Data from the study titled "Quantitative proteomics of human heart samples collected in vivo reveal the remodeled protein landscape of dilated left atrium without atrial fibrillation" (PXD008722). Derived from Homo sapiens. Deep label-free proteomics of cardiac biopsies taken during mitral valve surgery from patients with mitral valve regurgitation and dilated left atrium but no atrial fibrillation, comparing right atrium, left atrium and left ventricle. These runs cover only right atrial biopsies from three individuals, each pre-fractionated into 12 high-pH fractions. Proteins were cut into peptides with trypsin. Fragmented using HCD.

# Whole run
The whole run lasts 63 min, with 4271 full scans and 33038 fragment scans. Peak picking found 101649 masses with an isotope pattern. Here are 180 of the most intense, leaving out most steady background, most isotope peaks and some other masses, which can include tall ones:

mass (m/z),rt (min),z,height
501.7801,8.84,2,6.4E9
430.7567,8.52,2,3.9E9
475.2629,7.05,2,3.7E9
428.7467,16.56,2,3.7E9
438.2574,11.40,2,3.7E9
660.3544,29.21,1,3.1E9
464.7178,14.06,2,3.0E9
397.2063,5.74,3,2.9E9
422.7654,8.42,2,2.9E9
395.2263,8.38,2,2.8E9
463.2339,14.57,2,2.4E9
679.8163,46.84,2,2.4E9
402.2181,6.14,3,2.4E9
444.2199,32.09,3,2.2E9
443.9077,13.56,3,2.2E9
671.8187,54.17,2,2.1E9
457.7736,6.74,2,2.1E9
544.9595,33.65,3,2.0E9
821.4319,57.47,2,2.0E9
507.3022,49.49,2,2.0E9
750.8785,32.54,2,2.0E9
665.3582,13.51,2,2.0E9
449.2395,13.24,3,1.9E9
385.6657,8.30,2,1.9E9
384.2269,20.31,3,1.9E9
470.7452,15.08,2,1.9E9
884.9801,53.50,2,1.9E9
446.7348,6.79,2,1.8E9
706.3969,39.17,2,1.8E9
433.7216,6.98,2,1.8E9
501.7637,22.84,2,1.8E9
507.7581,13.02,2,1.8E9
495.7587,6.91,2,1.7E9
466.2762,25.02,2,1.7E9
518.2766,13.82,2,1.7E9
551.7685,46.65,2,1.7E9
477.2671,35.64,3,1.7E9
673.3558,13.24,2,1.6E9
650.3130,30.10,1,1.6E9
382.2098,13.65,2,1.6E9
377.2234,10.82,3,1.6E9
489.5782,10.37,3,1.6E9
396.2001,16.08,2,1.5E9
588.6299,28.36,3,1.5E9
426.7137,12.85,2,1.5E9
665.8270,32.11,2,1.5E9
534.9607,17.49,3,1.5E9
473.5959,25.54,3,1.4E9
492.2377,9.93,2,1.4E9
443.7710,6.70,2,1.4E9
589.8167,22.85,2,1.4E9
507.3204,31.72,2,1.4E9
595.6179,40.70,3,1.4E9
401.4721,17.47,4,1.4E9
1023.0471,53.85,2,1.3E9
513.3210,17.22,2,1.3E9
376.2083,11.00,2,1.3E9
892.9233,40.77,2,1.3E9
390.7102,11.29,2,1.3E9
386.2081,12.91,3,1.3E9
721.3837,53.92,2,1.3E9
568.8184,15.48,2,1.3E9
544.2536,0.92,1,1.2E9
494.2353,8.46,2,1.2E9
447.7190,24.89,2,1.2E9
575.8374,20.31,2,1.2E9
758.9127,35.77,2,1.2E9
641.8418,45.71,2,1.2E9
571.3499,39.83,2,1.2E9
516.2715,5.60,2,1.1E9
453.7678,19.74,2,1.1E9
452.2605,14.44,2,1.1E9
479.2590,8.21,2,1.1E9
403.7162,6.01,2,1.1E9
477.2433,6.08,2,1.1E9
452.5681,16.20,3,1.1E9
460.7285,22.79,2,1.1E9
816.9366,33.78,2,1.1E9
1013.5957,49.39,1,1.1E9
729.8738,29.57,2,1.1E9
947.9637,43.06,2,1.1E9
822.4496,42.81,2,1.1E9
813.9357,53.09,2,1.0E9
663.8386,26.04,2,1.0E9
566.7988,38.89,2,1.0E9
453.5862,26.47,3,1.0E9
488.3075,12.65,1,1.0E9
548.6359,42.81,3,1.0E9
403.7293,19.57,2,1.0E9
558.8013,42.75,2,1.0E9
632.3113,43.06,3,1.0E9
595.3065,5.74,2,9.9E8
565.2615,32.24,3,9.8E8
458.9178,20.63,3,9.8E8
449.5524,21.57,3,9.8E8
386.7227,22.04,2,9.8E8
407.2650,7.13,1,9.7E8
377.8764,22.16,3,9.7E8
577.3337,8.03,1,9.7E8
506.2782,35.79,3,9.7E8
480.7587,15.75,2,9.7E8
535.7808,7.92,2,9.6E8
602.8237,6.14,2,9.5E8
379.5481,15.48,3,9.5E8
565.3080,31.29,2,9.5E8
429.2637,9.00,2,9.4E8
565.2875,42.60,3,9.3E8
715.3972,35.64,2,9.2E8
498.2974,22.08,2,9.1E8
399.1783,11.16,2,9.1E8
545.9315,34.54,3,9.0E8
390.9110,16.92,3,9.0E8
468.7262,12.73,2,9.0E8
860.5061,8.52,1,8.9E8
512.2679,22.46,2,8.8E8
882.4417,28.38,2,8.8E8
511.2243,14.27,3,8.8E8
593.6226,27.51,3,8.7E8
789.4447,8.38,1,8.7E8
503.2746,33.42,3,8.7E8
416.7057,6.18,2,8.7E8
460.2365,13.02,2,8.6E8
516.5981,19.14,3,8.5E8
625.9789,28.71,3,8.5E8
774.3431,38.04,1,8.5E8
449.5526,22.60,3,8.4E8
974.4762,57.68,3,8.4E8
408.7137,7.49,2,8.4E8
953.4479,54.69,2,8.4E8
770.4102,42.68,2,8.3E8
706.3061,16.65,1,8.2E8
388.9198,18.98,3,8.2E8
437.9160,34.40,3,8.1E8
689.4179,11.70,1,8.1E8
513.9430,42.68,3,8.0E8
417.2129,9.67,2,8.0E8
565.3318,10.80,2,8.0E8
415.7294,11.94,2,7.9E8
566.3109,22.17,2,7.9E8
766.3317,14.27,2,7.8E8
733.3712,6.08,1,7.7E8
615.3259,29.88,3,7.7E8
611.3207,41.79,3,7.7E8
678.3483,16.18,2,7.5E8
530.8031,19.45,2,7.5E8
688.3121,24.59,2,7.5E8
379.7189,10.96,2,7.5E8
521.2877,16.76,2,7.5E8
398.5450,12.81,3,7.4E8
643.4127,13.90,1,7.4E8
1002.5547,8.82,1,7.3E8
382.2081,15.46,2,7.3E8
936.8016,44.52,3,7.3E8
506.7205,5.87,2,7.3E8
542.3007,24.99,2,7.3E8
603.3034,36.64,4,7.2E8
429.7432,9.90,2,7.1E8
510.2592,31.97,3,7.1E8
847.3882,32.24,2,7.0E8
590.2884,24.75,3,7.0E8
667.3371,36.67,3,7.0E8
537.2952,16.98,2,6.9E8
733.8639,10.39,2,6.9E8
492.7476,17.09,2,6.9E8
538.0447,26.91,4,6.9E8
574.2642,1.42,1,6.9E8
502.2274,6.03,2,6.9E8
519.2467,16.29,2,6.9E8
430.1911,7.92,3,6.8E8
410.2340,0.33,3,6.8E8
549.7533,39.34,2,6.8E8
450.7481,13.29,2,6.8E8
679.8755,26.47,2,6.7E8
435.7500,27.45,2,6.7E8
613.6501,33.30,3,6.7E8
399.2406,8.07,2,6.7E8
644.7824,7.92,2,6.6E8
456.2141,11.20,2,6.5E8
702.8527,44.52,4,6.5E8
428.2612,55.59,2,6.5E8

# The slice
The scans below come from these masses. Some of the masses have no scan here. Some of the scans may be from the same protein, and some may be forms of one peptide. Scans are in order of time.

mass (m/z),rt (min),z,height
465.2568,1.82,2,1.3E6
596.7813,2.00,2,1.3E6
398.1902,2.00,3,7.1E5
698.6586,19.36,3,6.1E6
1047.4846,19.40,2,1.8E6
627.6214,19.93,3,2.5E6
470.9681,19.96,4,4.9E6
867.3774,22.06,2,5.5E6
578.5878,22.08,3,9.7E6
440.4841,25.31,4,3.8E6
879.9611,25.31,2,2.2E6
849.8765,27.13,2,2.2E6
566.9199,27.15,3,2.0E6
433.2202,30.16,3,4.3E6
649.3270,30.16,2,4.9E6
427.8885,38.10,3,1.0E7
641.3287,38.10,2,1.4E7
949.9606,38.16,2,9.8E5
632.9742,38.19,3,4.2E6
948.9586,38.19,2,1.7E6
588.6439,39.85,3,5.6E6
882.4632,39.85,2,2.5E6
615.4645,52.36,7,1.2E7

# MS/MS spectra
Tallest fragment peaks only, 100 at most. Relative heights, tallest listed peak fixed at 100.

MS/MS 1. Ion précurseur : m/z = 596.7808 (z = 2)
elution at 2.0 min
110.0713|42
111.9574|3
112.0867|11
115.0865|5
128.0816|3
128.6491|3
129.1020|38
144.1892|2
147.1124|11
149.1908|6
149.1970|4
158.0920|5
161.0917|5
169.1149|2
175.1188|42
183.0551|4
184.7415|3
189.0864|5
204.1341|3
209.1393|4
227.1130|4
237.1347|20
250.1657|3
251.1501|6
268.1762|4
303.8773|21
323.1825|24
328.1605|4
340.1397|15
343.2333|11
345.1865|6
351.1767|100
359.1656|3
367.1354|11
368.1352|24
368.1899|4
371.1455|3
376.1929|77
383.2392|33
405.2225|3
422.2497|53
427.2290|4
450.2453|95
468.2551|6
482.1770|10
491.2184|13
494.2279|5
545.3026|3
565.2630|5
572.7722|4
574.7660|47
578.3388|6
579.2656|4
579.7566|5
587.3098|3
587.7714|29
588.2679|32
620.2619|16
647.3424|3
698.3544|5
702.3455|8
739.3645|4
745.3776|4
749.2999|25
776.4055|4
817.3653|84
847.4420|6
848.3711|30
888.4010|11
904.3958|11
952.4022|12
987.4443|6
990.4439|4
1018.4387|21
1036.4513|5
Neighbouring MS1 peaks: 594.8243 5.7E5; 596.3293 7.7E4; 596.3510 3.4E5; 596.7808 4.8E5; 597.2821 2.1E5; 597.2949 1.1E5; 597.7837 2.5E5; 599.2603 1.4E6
Best match: TSRVEEDSNR
Probability correct: 99%
Source protein: Protein phosphatase 1 regulatory subunit 12B (PPP1R12B, O60237)
Fragment matches: 112.0867 (immonium R-NH3) | 158.0920 (y1-NH3) | 161.0917 (a2) | 175.1188 (y1) | 189.0864 (b2) | 328.1605 (b3-NH3) | 345.1865 (b3) | 359.1656 (y3-NH3) | 376.1929 (y3) | 427.2290 (b4-NH3) | 491.2184 (y4) | 494.2279 (y8-NH3^2+) | 587.7714 (precursor-H2O^2+) | 588.2679 (precursor-NH3^2+) | 620.2619 (y5) | 702.3455 (b6) | 749.2999 (y6) | 817.3653 (b7) | 848.3711 (y7) | 904.3958 (b8) | 987.4443 (y8-NH3) | 990.4439 (a9) | 1018.4387 (b9)

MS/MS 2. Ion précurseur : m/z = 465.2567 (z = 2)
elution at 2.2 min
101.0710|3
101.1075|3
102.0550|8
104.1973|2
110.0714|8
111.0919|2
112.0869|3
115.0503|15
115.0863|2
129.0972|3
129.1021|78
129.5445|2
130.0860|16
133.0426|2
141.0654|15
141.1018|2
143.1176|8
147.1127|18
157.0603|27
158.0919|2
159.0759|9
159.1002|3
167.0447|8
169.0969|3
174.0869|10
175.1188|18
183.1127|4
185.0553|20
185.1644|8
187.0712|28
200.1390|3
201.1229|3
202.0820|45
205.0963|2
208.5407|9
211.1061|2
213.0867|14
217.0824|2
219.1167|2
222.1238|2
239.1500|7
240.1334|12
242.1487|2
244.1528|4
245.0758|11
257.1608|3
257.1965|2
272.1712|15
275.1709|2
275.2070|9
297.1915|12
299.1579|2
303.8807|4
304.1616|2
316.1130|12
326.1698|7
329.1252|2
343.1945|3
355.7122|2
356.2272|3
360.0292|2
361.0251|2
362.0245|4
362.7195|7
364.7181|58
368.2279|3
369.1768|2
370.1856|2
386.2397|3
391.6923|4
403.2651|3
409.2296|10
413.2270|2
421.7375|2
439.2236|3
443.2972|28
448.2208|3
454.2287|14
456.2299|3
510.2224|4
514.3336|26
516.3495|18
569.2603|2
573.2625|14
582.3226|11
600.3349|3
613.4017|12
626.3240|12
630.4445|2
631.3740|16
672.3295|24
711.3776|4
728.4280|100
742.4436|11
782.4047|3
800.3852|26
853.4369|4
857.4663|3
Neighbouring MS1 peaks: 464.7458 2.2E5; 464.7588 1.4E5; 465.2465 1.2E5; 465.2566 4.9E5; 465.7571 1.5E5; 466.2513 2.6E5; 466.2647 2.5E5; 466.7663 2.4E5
Best match: SNPDLQKK
Probability correct: 99%
Source protein: Kelch-like protein 41 (KLHL41, O60662)
Fragment matches: 101.0710 (immonium Q) | 101.1075 (immonium K) | 129.1021 (y1-H2O) | 130.0860 (y1-NH3) | 147.1127 (y1) | 174.0869 (a2) | 185.0553 (b2-NH3) | 202.0820 (b2) | 257.1965 (y2-H2O) | 275.2070 (y2) | 326.1698 (int(PDL)) | 355.7122 (y6-H2O^2+) | 364.7181 (y6^2+) | 386.2397 (y3-NH3) | 403.2651 (y3) | 413.2270 (y7-NH3^2+) | 421.7375 (y7^2+) | 454.2287 (int(PDLQ)) | 510.2224 (b5-NH3) | 516.3495 (y4) | 582.3226 (int(PDLQK)) | 631.3740 (y5) | 728.4280 (y6)

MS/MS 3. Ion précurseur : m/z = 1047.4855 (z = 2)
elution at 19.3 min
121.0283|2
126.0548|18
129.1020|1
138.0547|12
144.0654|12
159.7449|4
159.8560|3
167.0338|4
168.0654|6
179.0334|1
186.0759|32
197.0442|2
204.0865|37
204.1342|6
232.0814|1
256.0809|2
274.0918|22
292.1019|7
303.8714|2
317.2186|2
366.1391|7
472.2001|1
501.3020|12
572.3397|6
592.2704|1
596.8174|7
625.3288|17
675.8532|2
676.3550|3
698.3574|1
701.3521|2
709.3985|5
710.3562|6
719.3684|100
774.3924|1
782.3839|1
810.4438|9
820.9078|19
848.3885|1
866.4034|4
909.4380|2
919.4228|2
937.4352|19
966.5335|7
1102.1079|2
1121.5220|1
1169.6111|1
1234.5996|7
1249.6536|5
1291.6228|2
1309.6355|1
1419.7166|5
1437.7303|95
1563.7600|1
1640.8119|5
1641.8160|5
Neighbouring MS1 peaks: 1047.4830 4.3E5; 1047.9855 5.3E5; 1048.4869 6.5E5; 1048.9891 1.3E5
Best match: STGPEGVTHAPSLGK plus O-linked sugar of composition HexNAc1Hex1NeuAc1 (+656.228 Da), site not determined
Probability correct: 90%
Source protein: Fibulin-2 (FBLN2, P98095)
Fragment matches: 129.1020 (y1-H2O) | 138.0547 (oxonium HexNAc fragment) | 144.0654 (oxonium HexNAc fragment) | 168.0654 (oxonium HexNAc-2H2O) | 186.0759 (oxonium HexNAc-H2O) | 204.0865 (oxonium HexNAc) | 204.1342 (y2) | 274.0918 (oxonium NeuAc-H2O) | 292.1019 (oxonium NeuAc) | 317.2186 (y3) | 366.1391 (oxonium HexHexNAc) | 472.2001 (b5) | 501.3020 (y5) | 572.3397 (y6) | 596.8174 (y12^2+) | 625.3288 (y13^2+) | 675.8532 (y14^2+) | 676.3550 (y14^2+ M+1) | 709.3985 (y7) | 719.3684 (Y0^2+) | 810.4438 (y8) | 820.9078 (Y1^2+) | 848.3885 (b9-H2O) | 866.4034 (b9) | 909.4380 (a10) | 919.4228 (b10-H2O) | 937.4352 (b10) | 966.5335 (y10) | 1121.5220 (b12) | 1234.5996 (b13) | 1249.6536 (y13) | 1291.6228 (b14) | 1437.7303 (Y0) | 1640.8119 (Y1) | 1641.8160 (Y1 M+1)

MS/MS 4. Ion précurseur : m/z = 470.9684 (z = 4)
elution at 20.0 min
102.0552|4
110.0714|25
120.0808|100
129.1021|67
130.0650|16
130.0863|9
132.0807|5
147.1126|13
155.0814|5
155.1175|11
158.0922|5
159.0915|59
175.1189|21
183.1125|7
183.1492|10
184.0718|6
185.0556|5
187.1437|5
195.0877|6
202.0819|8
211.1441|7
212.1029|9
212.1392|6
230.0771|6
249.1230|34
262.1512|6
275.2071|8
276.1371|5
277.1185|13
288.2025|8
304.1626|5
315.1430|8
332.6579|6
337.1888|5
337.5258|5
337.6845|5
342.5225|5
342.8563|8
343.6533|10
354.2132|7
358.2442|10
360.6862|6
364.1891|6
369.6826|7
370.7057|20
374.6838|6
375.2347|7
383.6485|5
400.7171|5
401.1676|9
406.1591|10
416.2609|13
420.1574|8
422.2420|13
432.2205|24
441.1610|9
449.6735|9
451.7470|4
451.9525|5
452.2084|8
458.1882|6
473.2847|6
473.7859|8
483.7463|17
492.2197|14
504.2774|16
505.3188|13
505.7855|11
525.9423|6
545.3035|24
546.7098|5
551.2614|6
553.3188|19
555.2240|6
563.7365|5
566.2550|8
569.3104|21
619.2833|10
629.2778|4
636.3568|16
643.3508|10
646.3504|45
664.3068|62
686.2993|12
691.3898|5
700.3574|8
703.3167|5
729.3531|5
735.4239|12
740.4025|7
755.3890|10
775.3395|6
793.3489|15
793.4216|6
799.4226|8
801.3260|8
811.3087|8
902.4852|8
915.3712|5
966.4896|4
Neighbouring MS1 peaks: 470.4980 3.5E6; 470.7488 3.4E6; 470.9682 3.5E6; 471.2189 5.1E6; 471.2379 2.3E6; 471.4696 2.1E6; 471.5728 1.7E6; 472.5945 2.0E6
Best match: NDGHYRGDPNWFM[+15.9949]KK
Probability correct: 99%
Source protein: Transgelin (TAGLN, Q01995)
Fragment matches: 110.0714 (immonium H) | 120.0808 (immonium F) | 129.1021 (y1-H2O) | 130.0863 (y1-NH3) | 147.1126 (y1) | 159.0915 (immonium W) | 202.0819 (a2) | 230.0771 (b2) | 275.2071 (y2) | 358.2442 (y3-CH4SO) | 369.6826 (y5-NH3^2+) | 422.2420 (y3) | 432.2205 (y10^3+) | 449.6735 (b8-NH3^2+) | 451.7470 (y7-CH4SO^2+) | 458.1882 (b8^2+) | 483.7463 (y7^2+) | 492.2197 (int(YRGD)) | 551.2614 (y13^3+) | 555.2240 (b10-NH3^2+) | 563.7365 (b10^2+) | 569.3104 (y4) | 691.3898 (y5-CH4SO) | 729.3531 (y11^2+) | 755.3890 (y5) | 902.4852 (y7-CH4SO) | 915.3712 (b8) | 966.4896 (y7)

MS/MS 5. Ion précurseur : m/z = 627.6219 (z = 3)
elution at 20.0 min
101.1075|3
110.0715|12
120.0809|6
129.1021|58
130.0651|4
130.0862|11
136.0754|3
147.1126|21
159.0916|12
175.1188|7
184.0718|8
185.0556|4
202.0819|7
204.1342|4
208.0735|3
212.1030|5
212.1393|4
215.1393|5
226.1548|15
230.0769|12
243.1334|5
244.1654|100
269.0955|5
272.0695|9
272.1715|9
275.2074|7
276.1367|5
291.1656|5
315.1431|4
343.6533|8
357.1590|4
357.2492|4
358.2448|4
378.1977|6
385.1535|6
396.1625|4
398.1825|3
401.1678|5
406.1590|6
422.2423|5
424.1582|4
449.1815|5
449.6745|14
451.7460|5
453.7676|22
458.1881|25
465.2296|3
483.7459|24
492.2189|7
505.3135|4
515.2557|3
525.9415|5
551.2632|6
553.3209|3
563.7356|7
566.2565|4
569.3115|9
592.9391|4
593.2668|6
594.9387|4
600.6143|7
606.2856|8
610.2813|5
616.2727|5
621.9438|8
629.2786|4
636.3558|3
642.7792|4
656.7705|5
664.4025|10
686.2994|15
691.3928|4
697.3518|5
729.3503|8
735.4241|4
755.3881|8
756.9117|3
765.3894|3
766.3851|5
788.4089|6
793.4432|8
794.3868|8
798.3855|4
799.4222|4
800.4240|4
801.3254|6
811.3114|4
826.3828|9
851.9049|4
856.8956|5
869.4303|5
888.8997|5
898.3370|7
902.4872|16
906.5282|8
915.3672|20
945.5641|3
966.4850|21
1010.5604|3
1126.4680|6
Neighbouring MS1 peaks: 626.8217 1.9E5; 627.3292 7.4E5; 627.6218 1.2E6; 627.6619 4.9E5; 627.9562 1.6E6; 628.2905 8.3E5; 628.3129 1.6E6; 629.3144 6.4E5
The same neutral mass as scan 4, at another charge and at about the same time. Recurring here: that scan's y2, y3, y4, y5, y7, y7^2+, y11^2+ and y13^3+.
Best match: NDGHYRGDPNWFM[+15.9949]KK
Probability correct: 99%
Source protein: Transgelin (TAGLN, Q01995)
Fragment matches: 101.1075 (immonium K) | 110.0715 (immonium H) | 120.0809 (immonium F) | 129.1021 (y1-H2O) | 130.0862 (y1-NH3) | 136.0754 (immonium Y) | 147.1126 (y1) | 159.0916 (immonium W) | 202.0819 (a2) | 230.0769 (b2) | 275.2074 (y2) | 358.2448 (y3-CH4SO) | 378.1977 (y5^2+) | 396.1625 (a4) | 398.1825 (int(PNW)) | 422.2423 (y3) | 424.1582 (b4) | 449.1815 (b8-H2O^2+) | 449.6745 (b8-NH3^2+) | 451.7460 (y7-CH4SO^2+) | 458.1881 (b8^2+) | 483.7459 (y7^2+) | 492.2189 (int(YRGD)) | 505.3135 (y4-CH4SO) | 551.2632 (y13^3+) | 563.7356 (b10^2+) | 569.3115 (y4) | 606.2856 (precursor-CH4SO^3+) | 621.9438 (precursor-NH3^3+) | 656.7705 (b11^2+) | 691.3928 (y5-CH4SO) | 697.3518 (y11-CH4SO^2+) | 729.3503 (y11^2+) | 755.3881 (y5) | 869.4303 (y6) | 898.3370 (b8-NH3) | 902.4872 (y7-CH4SO) | 915.3672 (b8) | 966.4850 (y7) | 1126.4680 (b10)

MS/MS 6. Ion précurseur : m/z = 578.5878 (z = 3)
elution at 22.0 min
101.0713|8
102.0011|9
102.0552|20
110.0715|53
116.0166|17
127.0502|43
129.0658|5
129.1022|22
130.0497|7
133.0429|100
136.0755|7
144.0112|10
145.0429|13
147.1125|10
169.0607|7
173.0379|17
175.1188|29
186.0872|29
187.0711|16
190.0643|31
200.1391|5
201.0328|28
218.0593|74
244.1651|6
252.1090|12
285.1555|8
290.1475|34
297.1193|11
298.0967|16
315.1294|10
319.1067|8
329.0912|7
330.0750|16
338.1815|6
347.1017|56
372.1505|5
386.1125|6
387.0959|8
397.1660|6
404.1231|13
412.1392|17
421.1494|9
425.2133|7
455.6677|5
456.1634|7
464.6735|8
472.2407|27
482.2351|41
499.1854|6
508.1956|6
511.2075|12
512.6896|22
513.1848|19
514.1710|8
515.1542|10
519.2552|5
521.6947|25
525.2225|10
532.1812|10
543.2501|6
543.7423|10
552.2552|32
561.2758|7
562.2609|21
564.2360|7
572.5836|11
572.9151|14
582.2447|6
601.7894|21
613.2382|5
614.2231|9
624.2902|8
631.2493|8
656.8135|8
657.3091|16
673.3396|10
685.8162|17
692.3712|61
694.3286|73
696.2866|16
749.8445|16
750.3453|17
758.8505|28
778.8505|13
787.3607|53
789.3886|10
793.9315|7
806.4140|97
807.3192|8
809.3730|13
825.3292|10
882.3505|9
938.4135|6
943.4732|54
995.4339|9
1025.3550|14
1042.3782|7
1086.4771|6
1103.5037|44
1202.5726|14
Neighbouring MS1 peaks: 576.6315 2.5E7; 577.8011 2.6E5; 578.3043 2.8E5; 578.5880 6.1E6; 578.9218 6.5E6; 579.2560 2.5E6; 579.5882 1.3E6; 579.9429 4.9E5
Best match: C[+57.0215]GEGQVC[+57.0215]HNLPGSYR
Probability correct: 99%
Source protein: Fibulin-2 (FBLN2, P98095)
Fragment matches: 101.0713 (immonium Q) | 102.0552 (immonium E) | 110.0715 (immonium H) | 133.0429 (a1) | 136.0755 (immonium Y) | 169.0607 (int(GE-H2O)) | 175.1188 (y1) | 186.0872 (int(GQ)) | 187.0711 (int(GE)) | 190.0643 (a2) | 218.0593 (b2) | 252.1090 (int(HN)) | 285.1555 (int(GQV)) | 290.1475 (y5^2+) | 297.1193 (int(EGQ-H2O)) | 298.0967 (int(C[+57.0215]H)) | 315.1294 (int(EGQ)) | 319.1067 (a3) | 329.0912 (b3-H2O) | 338.1815 (y2) | 347.1017 (b3) | 372.1505 (int(GEGQ)) | 386.1125 (b4-H2O) | 397.1660 (int(VC[+57.0215]H)) | 404.1231 (b4) | 412.1392 (int(C[+57.0215]HN)) | 425.2133 (y3) | 455.6677 (b8-H2O^2+) | 456.1634 (b8-NH3^2+) | 464.6735 (b8^2+) | 472.2407 (y8^2+) | 482.2351 (y4) | 511.2075 (int(VC[+57.0215]HN)) | 512.6896 (b9-H2O^2+) | 513.1848 (b9-NH3^2+) | 514.1710 (b5-H2O) | 515.1542 (b5-NH3) | 521.6947 (b9^2+) | 525.2225 (int(QVC[+57.0215]H)) | 532.1812 (b5) | 543.2501 (y9-H2O^2+) | 543.7423 (y9-NH3^2+) | 552.2552 (y9^2+) | 561.2758 (y5-H2O) | 562.2609 (y5-NH3) | 572.5836 (precursor-H2O^3+) | 572.9151 (precursor-NH3^3+) | 601.7894 (y10^2+) | 613.2382 (b6-H2O) | 614.2231 (b6-NH3) | 631.2493 (b6) | 656.8135 (y11-H2O^2+) | 657.3091 (y11-NH3^2+) | 685.8162 (y12-NH3^2+) | 692.3712 (y6) | 694.3286 (y12^2+) | 749.8445 (y13-H2O^2+) | 750.3453 (y13-H2O^2+ M+1) | 758.8505 (y13^2+) | 778.8505 (y14-NH3^2+) | 787.3607 (y14^2+) | 789.3886 (y7-NH3) | 806.4140 (y7) | 943.4732 (y8) | 1025.3550 (b9-NH3) | 1042.3782 (b9) | 1086.4771 (y9-NH3) | 1103.5037 (y9) | 1202.5726 (y10)

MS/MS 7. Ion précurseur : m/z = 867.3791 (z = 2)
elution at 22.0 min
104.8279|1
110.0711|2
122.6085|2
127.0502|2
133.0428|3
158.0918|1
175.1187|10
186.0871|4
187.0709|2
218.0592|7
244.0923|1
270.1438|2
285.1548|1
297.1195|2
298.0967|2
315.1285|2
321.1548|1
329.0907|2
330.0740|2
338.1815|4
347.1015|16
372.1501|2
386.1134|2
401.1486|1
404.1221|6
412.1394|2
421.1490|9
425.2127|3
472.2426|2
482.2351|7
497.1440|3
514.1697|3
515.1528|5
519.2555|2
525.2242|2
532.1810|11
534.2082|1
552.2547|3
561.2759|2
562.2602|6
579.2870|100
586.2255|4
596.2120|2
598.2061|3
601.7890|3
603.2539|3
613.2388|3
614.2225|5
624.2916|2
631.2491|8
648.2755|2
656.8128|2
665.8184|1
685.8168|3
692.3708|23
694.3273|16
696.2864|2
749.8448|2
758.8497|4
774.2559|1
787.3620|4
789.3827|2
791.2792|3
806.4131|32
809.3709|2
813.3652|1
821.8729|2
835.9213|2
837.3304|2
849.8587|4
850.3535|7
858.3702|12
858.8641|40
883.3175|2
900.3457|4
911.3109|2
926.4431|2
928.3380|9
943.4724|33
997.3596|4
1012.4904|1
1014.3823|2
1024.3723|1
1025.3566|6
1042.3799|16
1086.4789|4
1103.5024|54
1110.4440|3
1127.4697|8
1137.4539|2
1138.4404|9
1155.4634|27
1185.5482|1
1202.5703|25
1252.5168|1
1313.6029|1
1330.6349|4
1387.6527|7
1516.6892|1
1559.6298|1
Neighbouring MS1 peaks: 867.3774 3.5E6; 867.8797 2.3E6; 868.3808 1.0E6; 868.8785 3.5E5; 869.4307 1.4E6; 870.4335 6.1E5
The same neutral mass as scan 6, in a different charge state and at about the same time. Shared peaks include scan 6's y8^2+, y9, y9^2+, y10, y10^2+, y12^2+, y13^2+ and y14^2+.
Best match: C[+57.0215]GEGQVC[+57.0215]HNLPGSYR
Probability correct: 99%
Source protein: Fibulin-2 (FBLN2, P98095)
Fragment matches: 110.0711 (immonium H) | 133.0428 (a1) | 158.0918 (y1-NH3) | 175.1187 (y1) | 186.0871 (int(GQ)) | 187.0709 (int(GE)) | 218.0592 (b2) | 244.0923 (int(GEG)) | 285.1548 (int(GQV)) | 297.1195 (int(EGQ-H2O)) | 298.0967 (int(C[+57.0215]H)) | 315.1285 (int(EGQ)) | 321.1548 (y2-NH3) | 329.0907 (b3-H2O) | 338.1815 (y2) | 347.1015 (b3) | 372.1501 (int(GEGQ)) | 386.1134 (b4-H2O) | 404.1221 (b4) | 412.1394 (int(C[+57.0215]HN)) | 425.2127 (y3) | 472.2426 (y8^2+) | 482.2351 (y4) | 514.1697 (b5-H2O) | 515.1528 (b5-NH3) | 525.2242 (int(QVC[+57.0215]H)) | 532.1810 (b5) | 552.2547 (y9^2+) | 561.2759 (y5-H2O) | 562.2602 (y5-NH3) | 579.2870 (y5) | 601.7890 (y10^2+) | 603.2539 (a6) | 613.2388 (b6-H2O) | 614.2225 (b6-NH3) | 631.2491 (b6) | 656.8128 (y11-H2O^2+) | 665.8184 (y11^2+) | 685.8168 (y12-NH3^2+) | 692.3708 (y6) | 694.3273 (y12^2+) | 749.8448 (y13-H2O^2+) | 758.8497 (y13^2+) | 774.2559 (b7-NH3) | 787.3620 (y14^2+) | 789.3827 (y7-NH3) | 791.2792 (b7) | 806.4131 (y7) | 858.3702 (precursor-H2O^2+) | 858.8641 (precursor-NH3^2+) | 900.3457 (a8) | 911.3109 (b8-NH3) | 926.4431 (y8-NH3) | 928.3380 (b8) | 943.4724 (y8) | 1014.3823 (a9) | 1024.3723 (b9-H2O) | 1025.3566 (b9-NH3) | 1042.3799 (b9) | 1086.4789 (y9-NH3) | 1103.5024 (y9) | 1127.4697 (a10) | 1137.4539 (b10-H2O) | 1138.4404 (b10-NH3) | 1155.4634 (b10) | 1185.5482 (y10-NH3) | 1202.5703 (y10) | 1252.5168 (b11) | 1313.6029 (y11-NH3) | 1330.6349 (y11) | 1387.6527 (y12) | 1516.6892 (y13) | 1559.6298 (b14)

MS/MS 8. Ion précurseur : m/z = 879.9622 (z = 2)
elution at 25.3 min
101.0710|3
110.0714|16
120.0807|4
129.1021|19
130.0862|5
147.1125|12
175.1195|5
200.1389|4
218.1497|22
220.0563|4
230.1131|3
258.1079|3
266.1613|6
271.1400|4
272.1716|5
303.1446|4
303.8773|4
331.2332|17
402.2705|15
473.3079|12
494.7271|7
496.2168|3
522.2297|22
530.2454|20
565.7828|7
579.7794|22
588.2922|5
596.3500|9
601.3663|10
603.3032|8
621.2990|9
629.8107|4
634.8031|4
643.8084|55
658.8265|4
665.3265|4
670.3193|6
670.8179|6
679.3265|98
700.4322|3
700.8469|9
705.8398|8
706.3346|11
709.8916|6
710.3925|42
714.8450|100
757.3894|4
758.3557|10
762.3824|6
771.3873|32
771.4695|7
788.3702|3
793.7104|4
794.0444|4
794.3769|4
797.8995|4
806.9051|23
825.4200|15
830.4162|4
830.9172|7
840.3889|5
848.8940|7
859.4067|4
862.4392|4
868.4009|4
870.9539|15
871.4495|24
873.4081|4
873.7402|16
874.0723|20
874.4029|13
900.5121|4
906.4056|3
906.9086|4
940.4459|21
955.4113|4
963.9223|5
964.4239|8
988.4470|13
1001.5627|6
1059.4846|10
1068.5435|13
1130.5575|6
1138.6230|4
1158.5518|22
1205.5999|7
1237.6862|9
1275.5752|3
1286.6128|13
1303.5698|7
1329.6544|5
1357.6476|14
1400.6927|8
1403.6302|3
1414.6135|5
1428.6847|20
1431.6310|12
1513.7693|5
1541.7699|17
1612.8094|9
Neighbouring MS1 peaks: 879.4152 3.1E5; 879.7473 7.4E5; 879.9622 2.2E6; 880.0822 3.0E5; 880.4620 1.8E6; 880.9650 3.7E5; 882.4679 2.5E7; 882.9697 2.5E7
Best match: YRSDVHTEAVQAALAK
Probability correct: 99%
Source protein: Disco-interacting protein 2 homolog C (DIP2C, Q9Y2E4)
Fragment matches: 101.0710 (immonium Q) | 110.0714 (immonium H) | 129.1021 (y1-H2O) | 130.0862 (y1-NH3) | 147.1125 (y1) | 200.1389 (y2-H2O) | 218.1497 (y2) | 271.1400 (int(QAA)) | 303.1446 (b2-NH3) | 331.2332 (y3) | 402.2705 (y4) | 473.3079 (y5) | 494.7271 (b8^2+) | 522.2297 (b4) | 530.2454 (b9^2+) | 579.7794 (b10^2+) | 601.3663 (y6) | 621.2990 (b5) | 634.8031 (b11-H2O^2+) | 643.8084 (b11^2+) | 670.3193 (b12-H2O^2+) | 670.8179 (b12-NH3^2+) | 679.3265 (b12^2+) | 700.4322 (y7) | 705.8398 (b13-H2O^2+) | 706.3346 (b13-NH3^2+) | 714.8450 (b13^2+) | 758.3557 (b6) | 762.3824 (b14-H2O^2+) | 771.3873 (b14^2+) | 771.4695 (y8) | 797.8995 (b15-H2O^2+) | 806.9051 (b15^2+) | 859.4067 (b7) | 870.9539 (precursor-H2O^2+) | 871.4495 (precursor-NH3^2+) | 900.5121 (y9) | 988.4470 (b8) | 1001.5627 (y10) | 1059.4846 (b9) | 1130.5575 (a10) | 1138.6230 (y11) | 1158.5518 (b10) | 1237.6862 (y12) | 1286.6128 (b11) | 1329.6544 (a12) | 1357.6476 (b12) | 1400.6927 (a13) | 1428.6847 (b13) | 1513.7693 (a14) | 1541.7699 (b14) | 1612.8094 (b15)

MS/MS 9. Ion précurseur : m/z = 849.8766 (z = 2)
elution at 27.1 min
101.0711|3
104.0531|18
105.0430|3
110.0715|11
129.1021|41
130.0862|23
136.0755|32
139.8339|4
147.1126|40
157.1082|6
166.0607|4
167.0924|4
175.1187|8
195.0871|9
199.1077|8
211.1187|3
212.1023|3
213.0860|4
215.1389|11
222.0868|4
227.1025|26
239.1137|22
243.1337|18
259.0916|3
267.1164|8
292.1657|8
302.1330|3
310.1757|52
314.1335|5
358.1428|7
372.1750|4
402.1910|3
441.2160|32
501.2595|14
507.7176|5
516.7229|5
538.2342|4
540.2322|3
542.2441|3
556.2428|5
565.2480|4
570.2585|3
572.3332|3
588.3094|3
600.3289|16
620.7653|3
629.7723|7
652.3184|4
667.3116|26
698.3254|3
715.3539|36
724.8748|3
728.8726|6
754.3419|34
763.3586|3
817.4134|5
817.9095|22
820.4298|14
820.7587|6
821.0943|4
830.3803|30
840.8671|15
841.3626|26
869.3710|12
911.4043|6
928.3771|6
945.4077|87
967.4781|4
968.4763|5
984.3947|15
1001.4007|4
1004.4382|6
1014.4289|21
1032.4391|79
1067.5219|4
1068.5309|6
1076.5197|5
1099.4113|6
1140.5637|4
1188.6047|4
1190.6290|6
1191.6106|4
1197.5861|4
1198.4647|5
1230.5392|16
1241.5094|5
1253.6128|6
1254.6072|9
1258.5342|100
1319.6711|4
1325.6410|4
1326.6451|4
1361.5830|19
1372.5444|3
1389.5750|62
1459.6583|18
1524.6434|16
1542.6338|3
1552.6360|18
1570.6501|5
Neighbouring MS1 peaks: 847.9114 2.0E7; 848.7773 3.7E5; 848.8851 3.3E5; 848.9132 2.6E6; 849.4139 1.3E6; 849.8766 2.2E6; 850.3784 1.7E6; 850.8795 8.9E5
Best match: RNMVVDDDSPEMYK
Probability correct: 99%
Source protein: Nexilin (NEXN, Q0ZGT2)
Fragment matches: 104.0531 (immonium M) | 129.1021 (y1-H2O) | 130.0862 (y1-NH3) | 136.0755 (immonium Y) | 147.1126 (y1) | 199.1077 (int(PE-CO)) | 227.1025 (int(PE)) | 292.1657 (y2-H2O) | 310.1757 (y2) | 314.1335 (int(SPE)) | 358.1428 (int(PEM)) | 402.1910 (b3) | 441.2160 (y3) | 501.2595 (b4) | 507.7176 (b9-H2O^2+) | 516.7229 (b9^2+) | 556.2428 (b10-H2O^2+) | 565.2480 (b10^2+) | 570.2585 (y4) | 572.3332 (a5) | 600.3289 (b5) | 620.7653 (b11-H2O^2+) | 629.7723 (b11^2+) | 667.3116 (y5) | 698.3254 (b6-NH3) | 715.3539 (b6) | 754.3419 (y6) | 830.3803 (b7) | 840.8671 (precursor-H2O^2+) | 841.3626 (precursor-NH3^2+) | 869.3710 (y7) | 928.3771 (b8-NH3) | 945.4077 (b8) | 984.3947 (y8) | 1004.4382 (a9) | 1014.4289 (b9-H2O) | 1032.4391 (b9) | 1230.5392 (a11) | 1241.5094 (b11-NH3) | 1258.5342 (b11) | 1361.5830 (a12) | 1372.5444 (b12-NH3) | 1389.5750 (b12) | 1524.6434 (y13-H2O) | 1542.6338 (y13) | 1552.6360 (b13)

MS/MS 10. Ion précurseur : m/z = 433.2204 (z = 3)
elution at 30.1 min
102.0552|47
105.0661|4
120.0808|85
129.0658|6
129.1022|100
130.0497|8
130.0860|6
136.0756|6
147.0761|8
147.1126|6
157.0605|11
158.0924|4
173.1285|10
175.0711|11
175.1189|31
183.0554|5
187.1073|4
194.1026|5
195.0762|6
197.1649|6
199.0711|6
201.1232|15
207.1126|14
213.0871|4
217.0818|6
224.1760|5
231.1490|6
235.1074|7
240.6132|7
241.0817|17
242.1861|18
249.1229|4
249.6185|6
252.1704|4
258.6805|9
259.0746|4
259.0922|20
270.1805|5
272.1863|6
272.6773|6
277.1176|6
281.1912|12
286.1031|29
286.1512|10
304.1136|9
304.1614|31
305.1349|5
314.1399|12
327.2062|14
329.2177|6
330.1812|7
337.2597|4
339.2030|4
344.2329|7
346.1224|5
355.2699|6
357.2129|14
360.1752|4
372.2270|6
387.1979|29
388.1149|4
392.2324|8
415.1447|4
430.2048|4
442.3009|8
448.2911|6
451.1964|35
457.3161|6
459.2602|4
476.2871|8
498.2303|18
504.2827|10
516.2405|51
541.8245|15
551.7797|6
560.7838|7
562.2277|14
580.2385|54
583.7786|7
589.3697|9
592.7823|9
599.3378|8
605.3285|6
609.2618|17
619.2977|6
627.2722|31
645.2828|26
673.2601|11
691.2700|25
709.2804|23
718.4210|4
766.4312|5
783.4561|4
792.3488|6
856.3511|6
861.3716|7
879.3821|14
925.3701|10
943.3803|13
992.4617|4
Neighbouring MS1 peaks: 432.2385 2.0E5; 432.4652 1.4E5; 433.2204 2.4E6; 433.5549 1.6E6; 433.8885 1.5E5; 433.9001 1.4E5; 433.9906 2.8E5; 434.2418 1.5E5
Best match: LKLSFEEM[+15.9949]ER
Probability correct: 99%
Source protein: Nexilin (NEXN, Q0ZGT2)
Fragment matches: 102.0552 (immonium E) | 120.0808 (immonium F) | 158.0924 (y1-NH3) | 175.1189 (y1) | 224.1760 (b2-H2O) | 242.1861 (b2) | 286.1512 (y2-H2O) | 304.1614 (y2) | 329.2177 (int(KLS)) | 337.2597 (b3-H2O) | 355.2699 (b3) | 387.1979 (y3-CH4SO) | 442.3009 (b4) | 451.1964 (y3) | 476.2871 (int(KLSF)) | 516.2405 (y4-CH4SO) | 560.7838 (y9-CH4SO^2+) | 562.2277 (y4-H2O) | 580.2385 (y4) | 583.7786 (y9-H2O^2+) | 589.3697 (b5) | 592.7823 (y9^2+) | 645.2828 (y5-CH4SO) | 691.2700 (y5-H2O) | 709.2804 (y5) | 792.3488 (y6-CH4SO) | 856.3511 (y6) | 879.3821 (y7-CH4SO) | 925.3701 (y7-H2O) | 943.3803 (y7) | 992.4617 (y8-CH4SO)

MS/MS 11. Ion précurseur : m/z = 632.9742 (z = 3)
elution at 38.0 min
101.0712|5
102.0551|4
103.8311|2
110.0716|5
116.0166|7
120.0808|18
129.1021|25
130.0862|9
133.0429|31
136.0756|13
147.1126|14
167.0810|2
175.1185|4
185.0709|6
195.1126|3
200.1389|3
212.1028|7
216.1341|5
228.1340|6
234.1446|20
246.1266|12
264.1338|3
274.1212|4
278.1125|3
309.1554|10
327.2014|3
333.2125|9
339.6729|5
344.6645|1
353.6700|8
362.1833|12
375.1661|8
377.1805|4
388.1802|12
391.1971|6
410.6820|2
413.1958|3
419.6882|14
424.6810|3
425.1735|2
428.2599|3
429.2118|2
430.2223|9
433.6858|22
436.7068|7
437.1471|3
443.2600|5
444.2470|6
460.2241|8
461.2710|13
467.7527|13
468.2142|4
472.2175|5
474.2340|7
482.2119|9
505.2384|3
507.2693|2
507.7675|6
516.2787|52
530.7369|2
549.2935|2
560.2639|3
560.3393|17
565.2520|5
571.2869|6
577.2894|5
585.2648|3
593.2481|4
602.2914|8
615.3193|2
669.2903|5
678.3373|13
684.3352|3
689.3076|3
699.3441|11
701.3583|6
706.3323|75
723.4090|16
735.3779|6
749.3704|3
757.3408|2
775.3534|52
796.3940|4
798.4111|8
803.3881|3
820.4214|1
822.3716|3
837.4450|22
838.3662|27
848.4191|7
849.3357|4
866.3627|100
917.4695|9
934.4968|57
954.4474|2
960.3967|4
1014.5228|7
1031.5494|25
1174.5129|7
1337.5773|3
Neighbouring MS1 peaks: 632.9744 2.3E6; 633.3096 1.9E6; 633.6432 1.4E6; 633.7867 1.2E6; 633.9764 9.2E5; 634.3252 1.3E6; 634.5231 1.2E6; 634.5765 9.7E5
Best match: C[+57.0215]LRFEC[+57.0215]PPNYVQVSK
Probability correct: 99%
Source protein: Fibulin-2 (FBLN2, P98095)
Fragment matches: 101.0712 (immonium Q) | 102.0551 (immonium E) | 120.0808 (immonium F) | 129.1021 (y1-H2O) | 130.0862 (y1-NH3) | 133.0429 (a1) | 136.0756 (immonium Y) | 147.1126 (y1) | 195.1126 (int(PP)) | 200.1389 (int(VQ-CO)) | 212.1028 (int(PN)) | 216.1341 (y2-H2O) | 228.1340 (int(VQ)) | 234.1446 (y2) | 246.1266 (a2) | 274.1212 (b2) | 278.1125 (int(NY)) | 309.1554 (int(PPN)) | 327.2014 (int(VQV)) | 333.2125 (y3) | 344.6645 (b5-H2O^2+) | 353.6700 (b5^2+) | 375.1661 (int(PNY)) | 377.1805 (int(NYV)) | 391.1971 (int(YVQ)) | 413.1958 (b3-NH3) | 424.6810 (b6-H2O^2+) | 425.1735 (b6-NH3^2+) | 430.2223 (b3) | 433.6858 (b6^2+) | 437.1471 (int(FEC[+57.0215])) | 443.2600 (y4-H2O) | 444.2470 (y4-NH3) | 461.2710 (y4) | 467.7527 (y8^2+) | 472.2175 (int(PPNY)) | 474.2340 (int(PNYV)) | 482.2119 (b7^2+) | 505.2384 (int(NYVQ)) | 507.2693 (y9-H2O^2+) | 507.7675 (y9-NH3^2+) | 516.2787 (y9^2+) | 530.7369 (b8^2+) | 549.2935 (a4) | 560.2639 (b4-NH3) | 560.3393 (y5) | 571.2869 (int(PPNYV)) | 577.2894 (b4) | 593.2481 (int(RFEC[+57.0215])) | 602.2914 (int(PNYVQ)) | 669.2903 (b10^2+) | 678.3373 (a5) | 689.3076 (b5-NH3) | 699.3441 (int(PPNYVQ)) | 701.3583 (int(PNYVQV)) | 706.3323 (b5) | 723.4090 (y6) | 803.3881 (y13-H2O^2+) | 820.4214 (y7-NH3) | 837.4450 (y7) | 838.3662 (a6) | 849.3357 (b6-NH3) | 866.3627 (b6) | 917.4695 (y8-NH3) | 934.4968 (y8) | 1014.5228 (y9-NH3) | 1031.5494 (y9) | 1174.5129 (b9) | 1337.5773 (b10)

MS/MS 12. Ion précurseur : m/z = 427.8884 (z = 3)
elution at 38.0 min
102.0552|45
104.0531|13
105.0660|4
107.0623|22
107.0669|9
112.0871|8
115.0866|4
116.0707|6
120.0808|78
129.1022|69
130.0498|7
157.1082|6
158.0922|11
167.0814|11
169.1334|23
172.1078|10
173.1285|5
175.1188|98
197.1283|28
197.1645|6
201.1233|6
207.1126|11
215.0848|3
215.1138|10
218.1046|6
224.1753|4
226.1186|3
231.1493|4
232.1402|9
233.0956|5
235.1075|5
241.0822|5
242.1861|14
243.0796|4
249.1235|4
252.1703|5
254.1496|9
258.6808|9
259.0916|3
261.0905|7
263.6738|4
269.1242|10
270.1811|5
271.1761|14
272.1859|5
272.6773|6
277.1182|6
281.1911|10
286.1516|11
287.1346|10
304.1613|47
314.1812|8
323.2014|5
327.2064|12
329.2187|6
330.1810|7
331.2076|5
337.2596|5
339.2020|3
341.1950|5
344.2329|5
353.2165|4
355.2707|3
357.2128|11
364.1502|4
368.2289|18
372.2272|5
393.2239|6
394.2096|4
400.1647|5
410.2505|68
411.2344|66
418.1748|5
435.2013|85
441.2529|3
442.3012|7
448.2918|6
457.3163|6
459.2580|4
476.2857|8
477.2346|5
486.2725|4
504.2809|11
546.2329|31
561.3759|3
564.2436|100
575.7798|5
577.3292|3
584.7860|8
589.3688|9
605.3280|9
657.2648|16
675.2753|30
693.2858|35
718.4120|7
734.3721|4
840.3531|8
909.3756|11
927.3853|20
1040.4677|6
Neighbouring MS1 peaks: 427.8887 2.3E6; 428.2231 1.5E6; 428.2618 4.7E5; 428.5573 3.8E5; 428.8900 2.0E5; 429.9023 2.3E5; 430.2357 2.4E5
Against scan 10, this peptide measures about 16.00 Da lighter. The peaks in common include that scan's b2, b3, b4, b5, y1 and y2. Moved by the same mass: scan 10's y3 to 435.2013, y4 to 564.2436, y5 to 693.2858, y6 to 840.3531, y7 to 927.3853.
Best match: LKLSFEEMER
Probability correct: 99%
Source protein: Nexilin (NEXN, Q0ZGT2)
Fragment matches: 102.0552 (immonium E) | 104.0531 (immonium M) | 112.0871 (immonium R-NH3) | 120.0808 (immonium F) | 157.1082 (y1-H2O) | 158.0922 (y1-NH3) | 169.1334 (b3-H2O^2+) | 173.1285 (int(LS-CO)) | 175.1188 (y1) | 201.1233 (int(LS)) | 207.1126 (int(SF-CO)) | 218.1046 (y3^2+) | 224.1753 (b2-H2O) | 233.0956 (int(EM-CO)) | 235.1075 (int(SF)) | 241.0822 (int(EE-H2O)) | 242.1861 (b2) | 243.0796 (int(EM-H2O)) | 249.1235 (int(FE-CO)) | 259.0916 (int(EE)) | 261.0905 (int(EM)) | 277.1182 (int(FE)) | 286.1516 (y2-H2O) | 287.1346 (y2-NH3) | 304.1613 (y2) | 329.2187 (int(KLS)) | 337.2596 (b3-H2O) | 355.2707 (b3) | 364.1502 (int(SFE)) | 418.1748 (y3-NH3) | 435.2013 (y3) | 442.3012 (b4) | 476.2857 (int(KLSF)) | 477.2346 (int(LSFE)) | 546.2329 (y4-H2O) | 561.3759 (a5) | 564.2436 (y4) | 575.7798 (y9-H2O^2+) | 584.7860 (y9^2+) | 589.3688 (b5) | 675.2753 (y5-H2O) | 693.2858 (y5) | 718.4120 (b6) | 840.3531 (y6) | 909.3756 (y7-H2O) | 927.3853 (y7) | 1040.4677 (y8)

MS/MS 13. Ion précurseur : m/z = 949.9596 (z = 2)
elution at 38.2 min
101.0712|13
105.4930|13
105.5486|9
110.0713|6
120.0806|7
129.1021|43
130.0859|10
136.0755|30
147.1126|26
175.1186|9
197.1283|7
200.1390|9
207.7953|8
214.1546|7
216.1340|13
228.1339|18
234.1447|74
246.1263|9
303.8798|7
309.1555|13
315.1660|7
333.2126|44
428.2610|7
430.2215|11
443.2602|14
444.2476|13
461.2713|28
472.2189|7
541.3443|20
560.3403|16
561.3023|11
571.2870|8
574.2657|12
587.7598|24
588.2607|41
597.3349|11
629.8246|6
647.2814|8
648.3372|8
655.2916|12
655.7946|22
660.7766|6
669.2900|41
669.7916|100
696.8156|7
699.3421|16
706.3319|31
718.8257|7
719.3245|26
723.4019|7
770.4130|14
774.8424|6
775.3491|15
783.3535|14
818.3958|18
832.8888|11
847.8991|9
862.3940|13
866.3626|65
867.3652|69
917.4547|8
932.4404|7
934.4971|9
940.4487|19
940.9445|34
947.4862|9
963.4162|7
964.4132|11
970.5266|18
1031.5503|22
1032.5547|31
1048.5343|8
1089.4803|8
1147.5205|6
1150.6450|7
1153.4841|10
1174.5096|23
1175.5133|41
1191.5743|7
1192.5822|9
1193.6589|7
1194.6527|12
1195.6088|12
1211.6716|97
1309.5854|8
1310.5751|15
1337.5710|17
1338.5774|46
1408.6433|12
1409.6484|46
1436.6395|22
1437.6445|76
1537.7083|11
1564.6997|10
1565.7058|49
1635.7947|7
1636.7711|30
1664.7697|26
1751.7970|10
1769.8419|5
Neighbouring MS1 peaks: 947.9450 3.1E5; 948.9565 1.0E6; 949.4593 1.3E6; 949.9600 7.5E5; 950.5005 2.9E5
Best match: C[+57.0215]LRFEC[+57.0215]PPNYVQVSK at M+2
Probability correct: 99%
Source protein: Fibulin-2 (FBLN2, P98095)
Fragment matches: 101.0712 (immonium Q) | 120.0806 (immonium F) | 129.1021 (y1-H2O) | 130.0859 (y1-NH3) | 136.0755 (immonium Y) | 147.1126 (y1) | 216.1340 (y2-H2O) | 234.1447 (y2) | 246.1263 (a2) | 309.1555 (int(PPN)) | 315.1660 (int(QVS)) | 333.2126 (y3) | 430.2215 (b3) | 443.2602 (y4-H2O) | 444.2476 (y4-NH3) | 461.2713 (y4) | 472.2189 (int(PPNY)) | 560.3403 (y5) | 571.2870 (int(PPNYV)) | 587.7598 (b9^2+) | 588.2607 (b9^2+ M+1) | 660.7766 (b10-NH3^2+) | 669.2900 (b10^2+) | 669.7916 (b10^2+ M+1) | 699.3421 (int(PPNYVQ)) | 706.3319 (b5) | 718.8257 (b11^2+) | 719.3245 (b11^2+ M+1) | 723.4019 (y6) | 866.3626 (b6) | 867.3652 (b6 M+1) | 934.4971 (y8) | 940.4487 (precursor-NH3^2+) | 940.9445 (precursor-NH3^2+ M+1) | 963.4162 (b7) | 964.4132 (b7 M+1) | 1031.5503 (y9) | 1032.5547 (y9 M+1) | 1174.5096 (b9) | 1175.5133 (b9 M+1) | 1191.5743 (y10) | 1192.5822 (y10 M+1) | 1309.5854 (a10) | 1337.5710 (b10) | 1338.5774 (b10 M+1) | 1408.6433 (a11) | 1409.6484 (a11 M+1) | 1436.6395 (b11) | 1437.6445 (b11 M+1) | 1564.6997 (b12) | 1565.7058 (b12 M+1)

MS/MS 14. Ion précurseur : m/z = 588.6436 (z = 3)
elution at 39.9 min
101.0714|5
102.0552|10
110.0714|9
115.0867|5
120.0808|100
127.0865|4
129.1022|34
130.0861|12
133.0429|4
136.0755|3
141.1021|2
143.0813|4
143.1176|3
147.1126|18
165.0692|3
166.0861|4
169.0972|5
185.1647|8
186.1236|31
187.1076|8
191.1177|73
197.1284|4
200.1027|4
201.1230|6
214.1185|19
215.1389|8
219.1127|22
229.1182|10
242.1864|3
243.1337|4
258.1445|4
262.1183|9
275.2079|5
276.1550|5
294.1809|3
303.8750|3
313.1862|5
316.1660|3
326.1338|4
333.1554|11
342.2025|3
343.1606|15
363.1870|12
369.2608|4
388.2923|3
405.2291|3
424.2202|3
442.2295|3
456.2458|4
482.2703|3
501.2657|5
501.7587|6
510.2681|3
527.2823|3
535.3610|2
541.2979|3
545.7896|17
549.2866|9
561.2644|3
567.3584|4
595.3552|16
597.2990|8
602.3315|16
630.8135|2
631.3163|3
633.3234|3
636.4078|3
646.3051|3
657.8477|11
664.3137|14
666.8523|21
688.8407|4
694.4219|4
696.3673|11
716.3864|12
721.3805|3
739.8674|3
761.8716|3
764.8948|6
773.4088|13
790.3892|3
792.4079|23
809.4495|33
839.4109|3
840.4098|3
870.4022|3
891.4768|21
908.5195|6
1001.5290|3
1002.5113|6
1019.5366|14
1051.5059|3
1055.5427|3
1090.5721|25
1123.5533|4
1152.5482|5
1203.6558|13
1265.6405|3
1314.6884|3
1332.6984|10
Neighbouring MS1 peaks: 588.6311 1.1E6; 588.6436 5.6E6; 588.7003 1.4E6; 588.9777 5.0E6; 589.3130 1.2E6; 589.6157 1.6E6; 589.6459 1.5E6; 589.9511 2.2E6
Best match: AFNVELAQVKDSVSEK
Probability correct: 99%
Source protein: NADH dehydrogenase (ubiquinone) complex I, assembly factor 6 (NDUFAF6, Q330K2)
Fragment matches: 101.0714 (immonium Q) | 102.0552 (immonium E) | 120.0808 (immonium F) | 129.1022 (y1-H2O) | 130.0861 (y1-NH3) | 147.1126 (y1) | 169.0972 (int(SV-H2O)) | 186.1236 (int(NV-CO)) | 187.1076 (int(SV)) | 191.1177 (a2) | 200.1027 (int(AQ)) | 201.1230 (int(VE-CO)) | 214.1185 (int(NV)) | 215.1389 (int(EL-CO)) | 219.1127 (b2) | 229.1182 (int(VE)) | 243.1337 (int(EL)) | 258.1445 (y2-H2O) | 262.1183 (int(FN)) | 276.1550 (y2) | 313.1862 (int(LAQ)) | 333.1554 (b3) | 342.2025 (int(VEL)) | 343.1606 (int(NVE)) | 363.1870 (y3) | 442.2295 (int(ELAQ)) | 456.2458 (int(NVEL)) | 501.2657 (y9-H2O^2+) | 501.7587 (y9-NH3^2+) | 510.2681 (y9^2+) | 545.7896 (y10^2+) | 549.2866 (y5) | 561.2644 (b5) | 602.3315 (y11^2+) | 646.3051 (y6-H2O) | 657.8477 (y12-H2O^2+) | 664.3137 (y6) | 666.8523 (y12^2+) | 716.3864 (y13^2+) | 764.8948 (y14-NH3^2+) | 773.4088 (y14^2+) | 792.4079 (y7) | 891.4768 (y8) | 1001.5290 (y9-H2O) | 1002.5113 (y9-NH3) | 1019.5366 (y9) | 1090.5721 (y10) | 1203.6558 (y11) | 1314.6884 (y12-H2O) | 1332.6984 (y12)

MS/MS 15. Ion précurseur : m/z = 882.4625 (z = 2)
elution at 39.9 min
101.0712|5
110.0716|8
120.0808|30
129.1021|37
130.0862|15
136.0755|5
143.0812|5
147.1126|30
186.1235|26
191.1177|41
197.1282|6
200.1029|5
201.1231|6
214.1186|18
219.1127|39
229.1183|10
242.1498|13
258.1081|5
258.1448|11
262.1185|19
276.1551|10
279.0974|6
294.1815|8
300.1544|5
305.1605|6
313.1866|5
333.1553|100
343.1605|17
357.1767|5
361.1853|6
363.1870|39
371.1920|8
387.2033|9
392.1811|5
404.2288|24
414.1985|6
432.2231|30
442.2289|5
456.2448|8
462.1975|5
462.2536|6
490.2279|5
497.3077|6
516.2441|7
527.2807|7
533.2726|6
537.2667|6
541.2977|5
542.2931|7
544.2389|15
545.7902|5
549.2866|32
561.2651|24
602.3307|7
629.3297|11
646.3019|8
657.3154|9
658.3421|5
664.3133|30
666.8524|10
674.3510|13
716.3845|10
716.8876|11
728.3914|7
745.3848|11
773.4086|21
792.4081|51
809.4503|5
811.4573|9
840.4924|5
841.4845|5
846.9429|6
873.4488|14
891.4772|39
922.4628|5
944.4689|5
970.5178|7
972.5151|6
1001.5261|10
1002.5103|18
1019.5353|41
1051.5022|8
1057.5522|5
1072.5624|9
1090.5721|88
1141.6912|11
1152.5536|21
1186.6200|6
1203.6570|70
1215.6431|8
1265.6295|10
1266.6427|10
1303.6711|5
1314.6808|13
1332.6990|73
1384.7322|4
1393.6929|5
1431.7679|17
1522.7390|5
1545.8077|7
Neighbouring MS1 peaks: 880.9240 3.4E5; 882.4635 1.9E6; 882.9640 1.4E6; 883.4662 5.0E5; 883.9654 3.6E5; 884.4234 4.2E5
Same neutral mass as scan 14, in a different charge state and at about the same time. The peaks in common include that scan's y10, y10^2+, y11, y11^2+, y12, y12^2+, y13^2+ and y14^2+.
Best match: AFNVELAQVKDSVSEK
Probability correct: 99%
Source protein: NADH dehydrogenase (ubiquinone) complex I, assembly factor 6 (NDUFAF6, Q330K2)
Fragment matches: 101.0712 (immonium Q) | 120.0808 (immonium F) | 129.1021 (y1-H2O) | 130.0862 (y1-NH3) | 147.1126 (y1) | 186.1235 (int(NV-CO)) | 191.1177 (a2) | 200.1029 (int(AQ)) | 201.1231 (int(VE-CO)) | 214.1186 (int(NV)) | 219.1127 (b2) | 229.1183 (int(VE)) | 258.1448 (y2-H2O) | 262.1185 (int(FN)) | 276.1551 (y2) | 305.1605 (a3) | 313.1866 (int(LAQ)) | 333.1553 (b3) | 343.1605 (int(NVE)) | 361.1853 (int(FNV)) | 363.1870 (y3) | 404.2288 (a4) | 432.2231 (b4) | 442.2289 (int(ELAQ)) | 456.2448 (int(NVEL)) | 462.2536 (y4) | 490.2279 (int(FNVE)) | 533.2726 (a5) | 542.2931 (b10-NH3^2+) | 544.2389 (b5-NH3) | 545.7902 (y10^2+) | 549.2866 (y5) | 561.2651 (b5) | 602.3307 (y11^2+) | 646.3019 (y6-H2O) | 658.3421 (y12-NH3^2+) | 664.3133 (y6) | 666.8524 (y12^2+) | 674.3510 (b6) | 716.3845 (y13^2+) | 716.8876 (y13^2+ M+1) | 745.3848 (b7) | 773.4086 (y14^2+) | 792.4081 (y7) | 846.9429 (y15^2+) | 873.4488 (b8) | 891.4772 (y8) | 972.5151 (b9) | 1001.5261 (y9-H2O) | 1002.5103 (y9-NH3) | 1019.5353 (y9) | 1072.5624 (y10-H2O) | 1090.5721 (y10) | 1186.6200 (y11-NH3) | 1203.6570 (y11) | 1215.6431 (b11) | 1314.6808 (y12-H2O) | 1332.6990 (y12) | 1431.7679 (y13) | 1545.8077 (y14)

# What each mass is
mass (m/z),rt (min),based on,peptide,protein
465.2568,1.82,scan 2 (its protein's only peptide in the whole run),SNPDLQKK,KLHL41 (rests on one peptide)
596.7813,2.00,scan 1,TSRVEEDSNR,PPP1R12B
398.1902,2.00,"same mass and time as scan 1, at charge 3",TSRVEEDSNR,PPP1R12B
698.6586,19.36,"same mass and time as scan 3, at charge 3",STGPEGVTHAPSLGK + O-linked sugar of composition HexNAc1Hex1NeuAc1 (+656.228 Da) (site open),FBLN2
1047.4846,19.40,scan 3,"STGPEGVTHAPSLGK plus O-linked sugar of composition HexNAc1Hex1NeuAc1 (+656.228 Da), site not determined",FBLN2
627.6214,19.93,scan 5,NDGHYRGDPNWFM[+15.9949]KK,TAGLN
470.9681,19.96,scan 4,NDGHYRGDPNWFM[+15.9949]KK,TAGLN
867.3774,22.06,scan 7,C[+57.0215]GEGQVC[+57.0215]HNLPGSYR,FBLN2
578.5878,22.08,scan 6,C[+57.0215]GEGQVC[+57.0215]HNLPGSYR,FBLN2
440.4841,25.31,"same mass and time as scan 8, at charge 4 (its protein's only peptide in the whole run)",YRSDVHTEAVQAALAK,DIP2C (rests on one peptide)
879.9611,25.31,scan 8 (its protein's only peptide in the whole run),YRSDVHTEAVQAALAK,DIP2C (rests on one peptide)
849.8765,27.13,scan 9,RNMVVDDDSPEMYK,NEXN
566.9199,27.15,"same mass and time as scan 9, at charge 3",RNMVVDDDSPEMYK,NEXN
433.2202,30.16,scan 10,LKLSFEEM[+15.9949]ER,NEXN
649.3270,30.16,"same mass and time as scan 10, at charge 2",LKLSFEEM[+15.9949]ER,NEXN
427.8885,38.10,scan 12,LKLSFEEMER,NEXN
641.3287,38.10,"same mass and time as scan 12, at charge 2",LKLSFEEMER,NEXN
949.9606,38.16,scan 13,C[+57.0215]LRFEC[+57.0215]PPNYVQVSK at M+2,FBLN2
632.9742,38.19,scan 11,C[+57.0215]LRFEC[+57.0215]PPNYVQVSK,FBLN2
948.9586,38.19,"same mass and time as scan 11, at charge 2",C[+57.0215]LRFEC[+57.0215]PPNYVQVSK,FBLN2
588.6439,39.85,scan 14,AFNVELAQVKDSVSEK,NDUFAF6
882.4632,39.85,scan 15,AFNVELAQVKDSVSEK,NDUFAF6
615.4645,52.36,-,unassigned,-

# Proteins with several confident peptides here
- Scans 3, 6, 7, 11 and 13: 3 peptides of Fibulin-2 (FBLN2, P98095). These scans cover residues 350-364, 869-883 and 1051-1065 of its 1184 residues.
- Scans 9, 10 and 12: 2 peptides of Nexilin (NEXN, Q0ZGT2). These scans cover residues 310-319 and 349-362 of its 675 residues.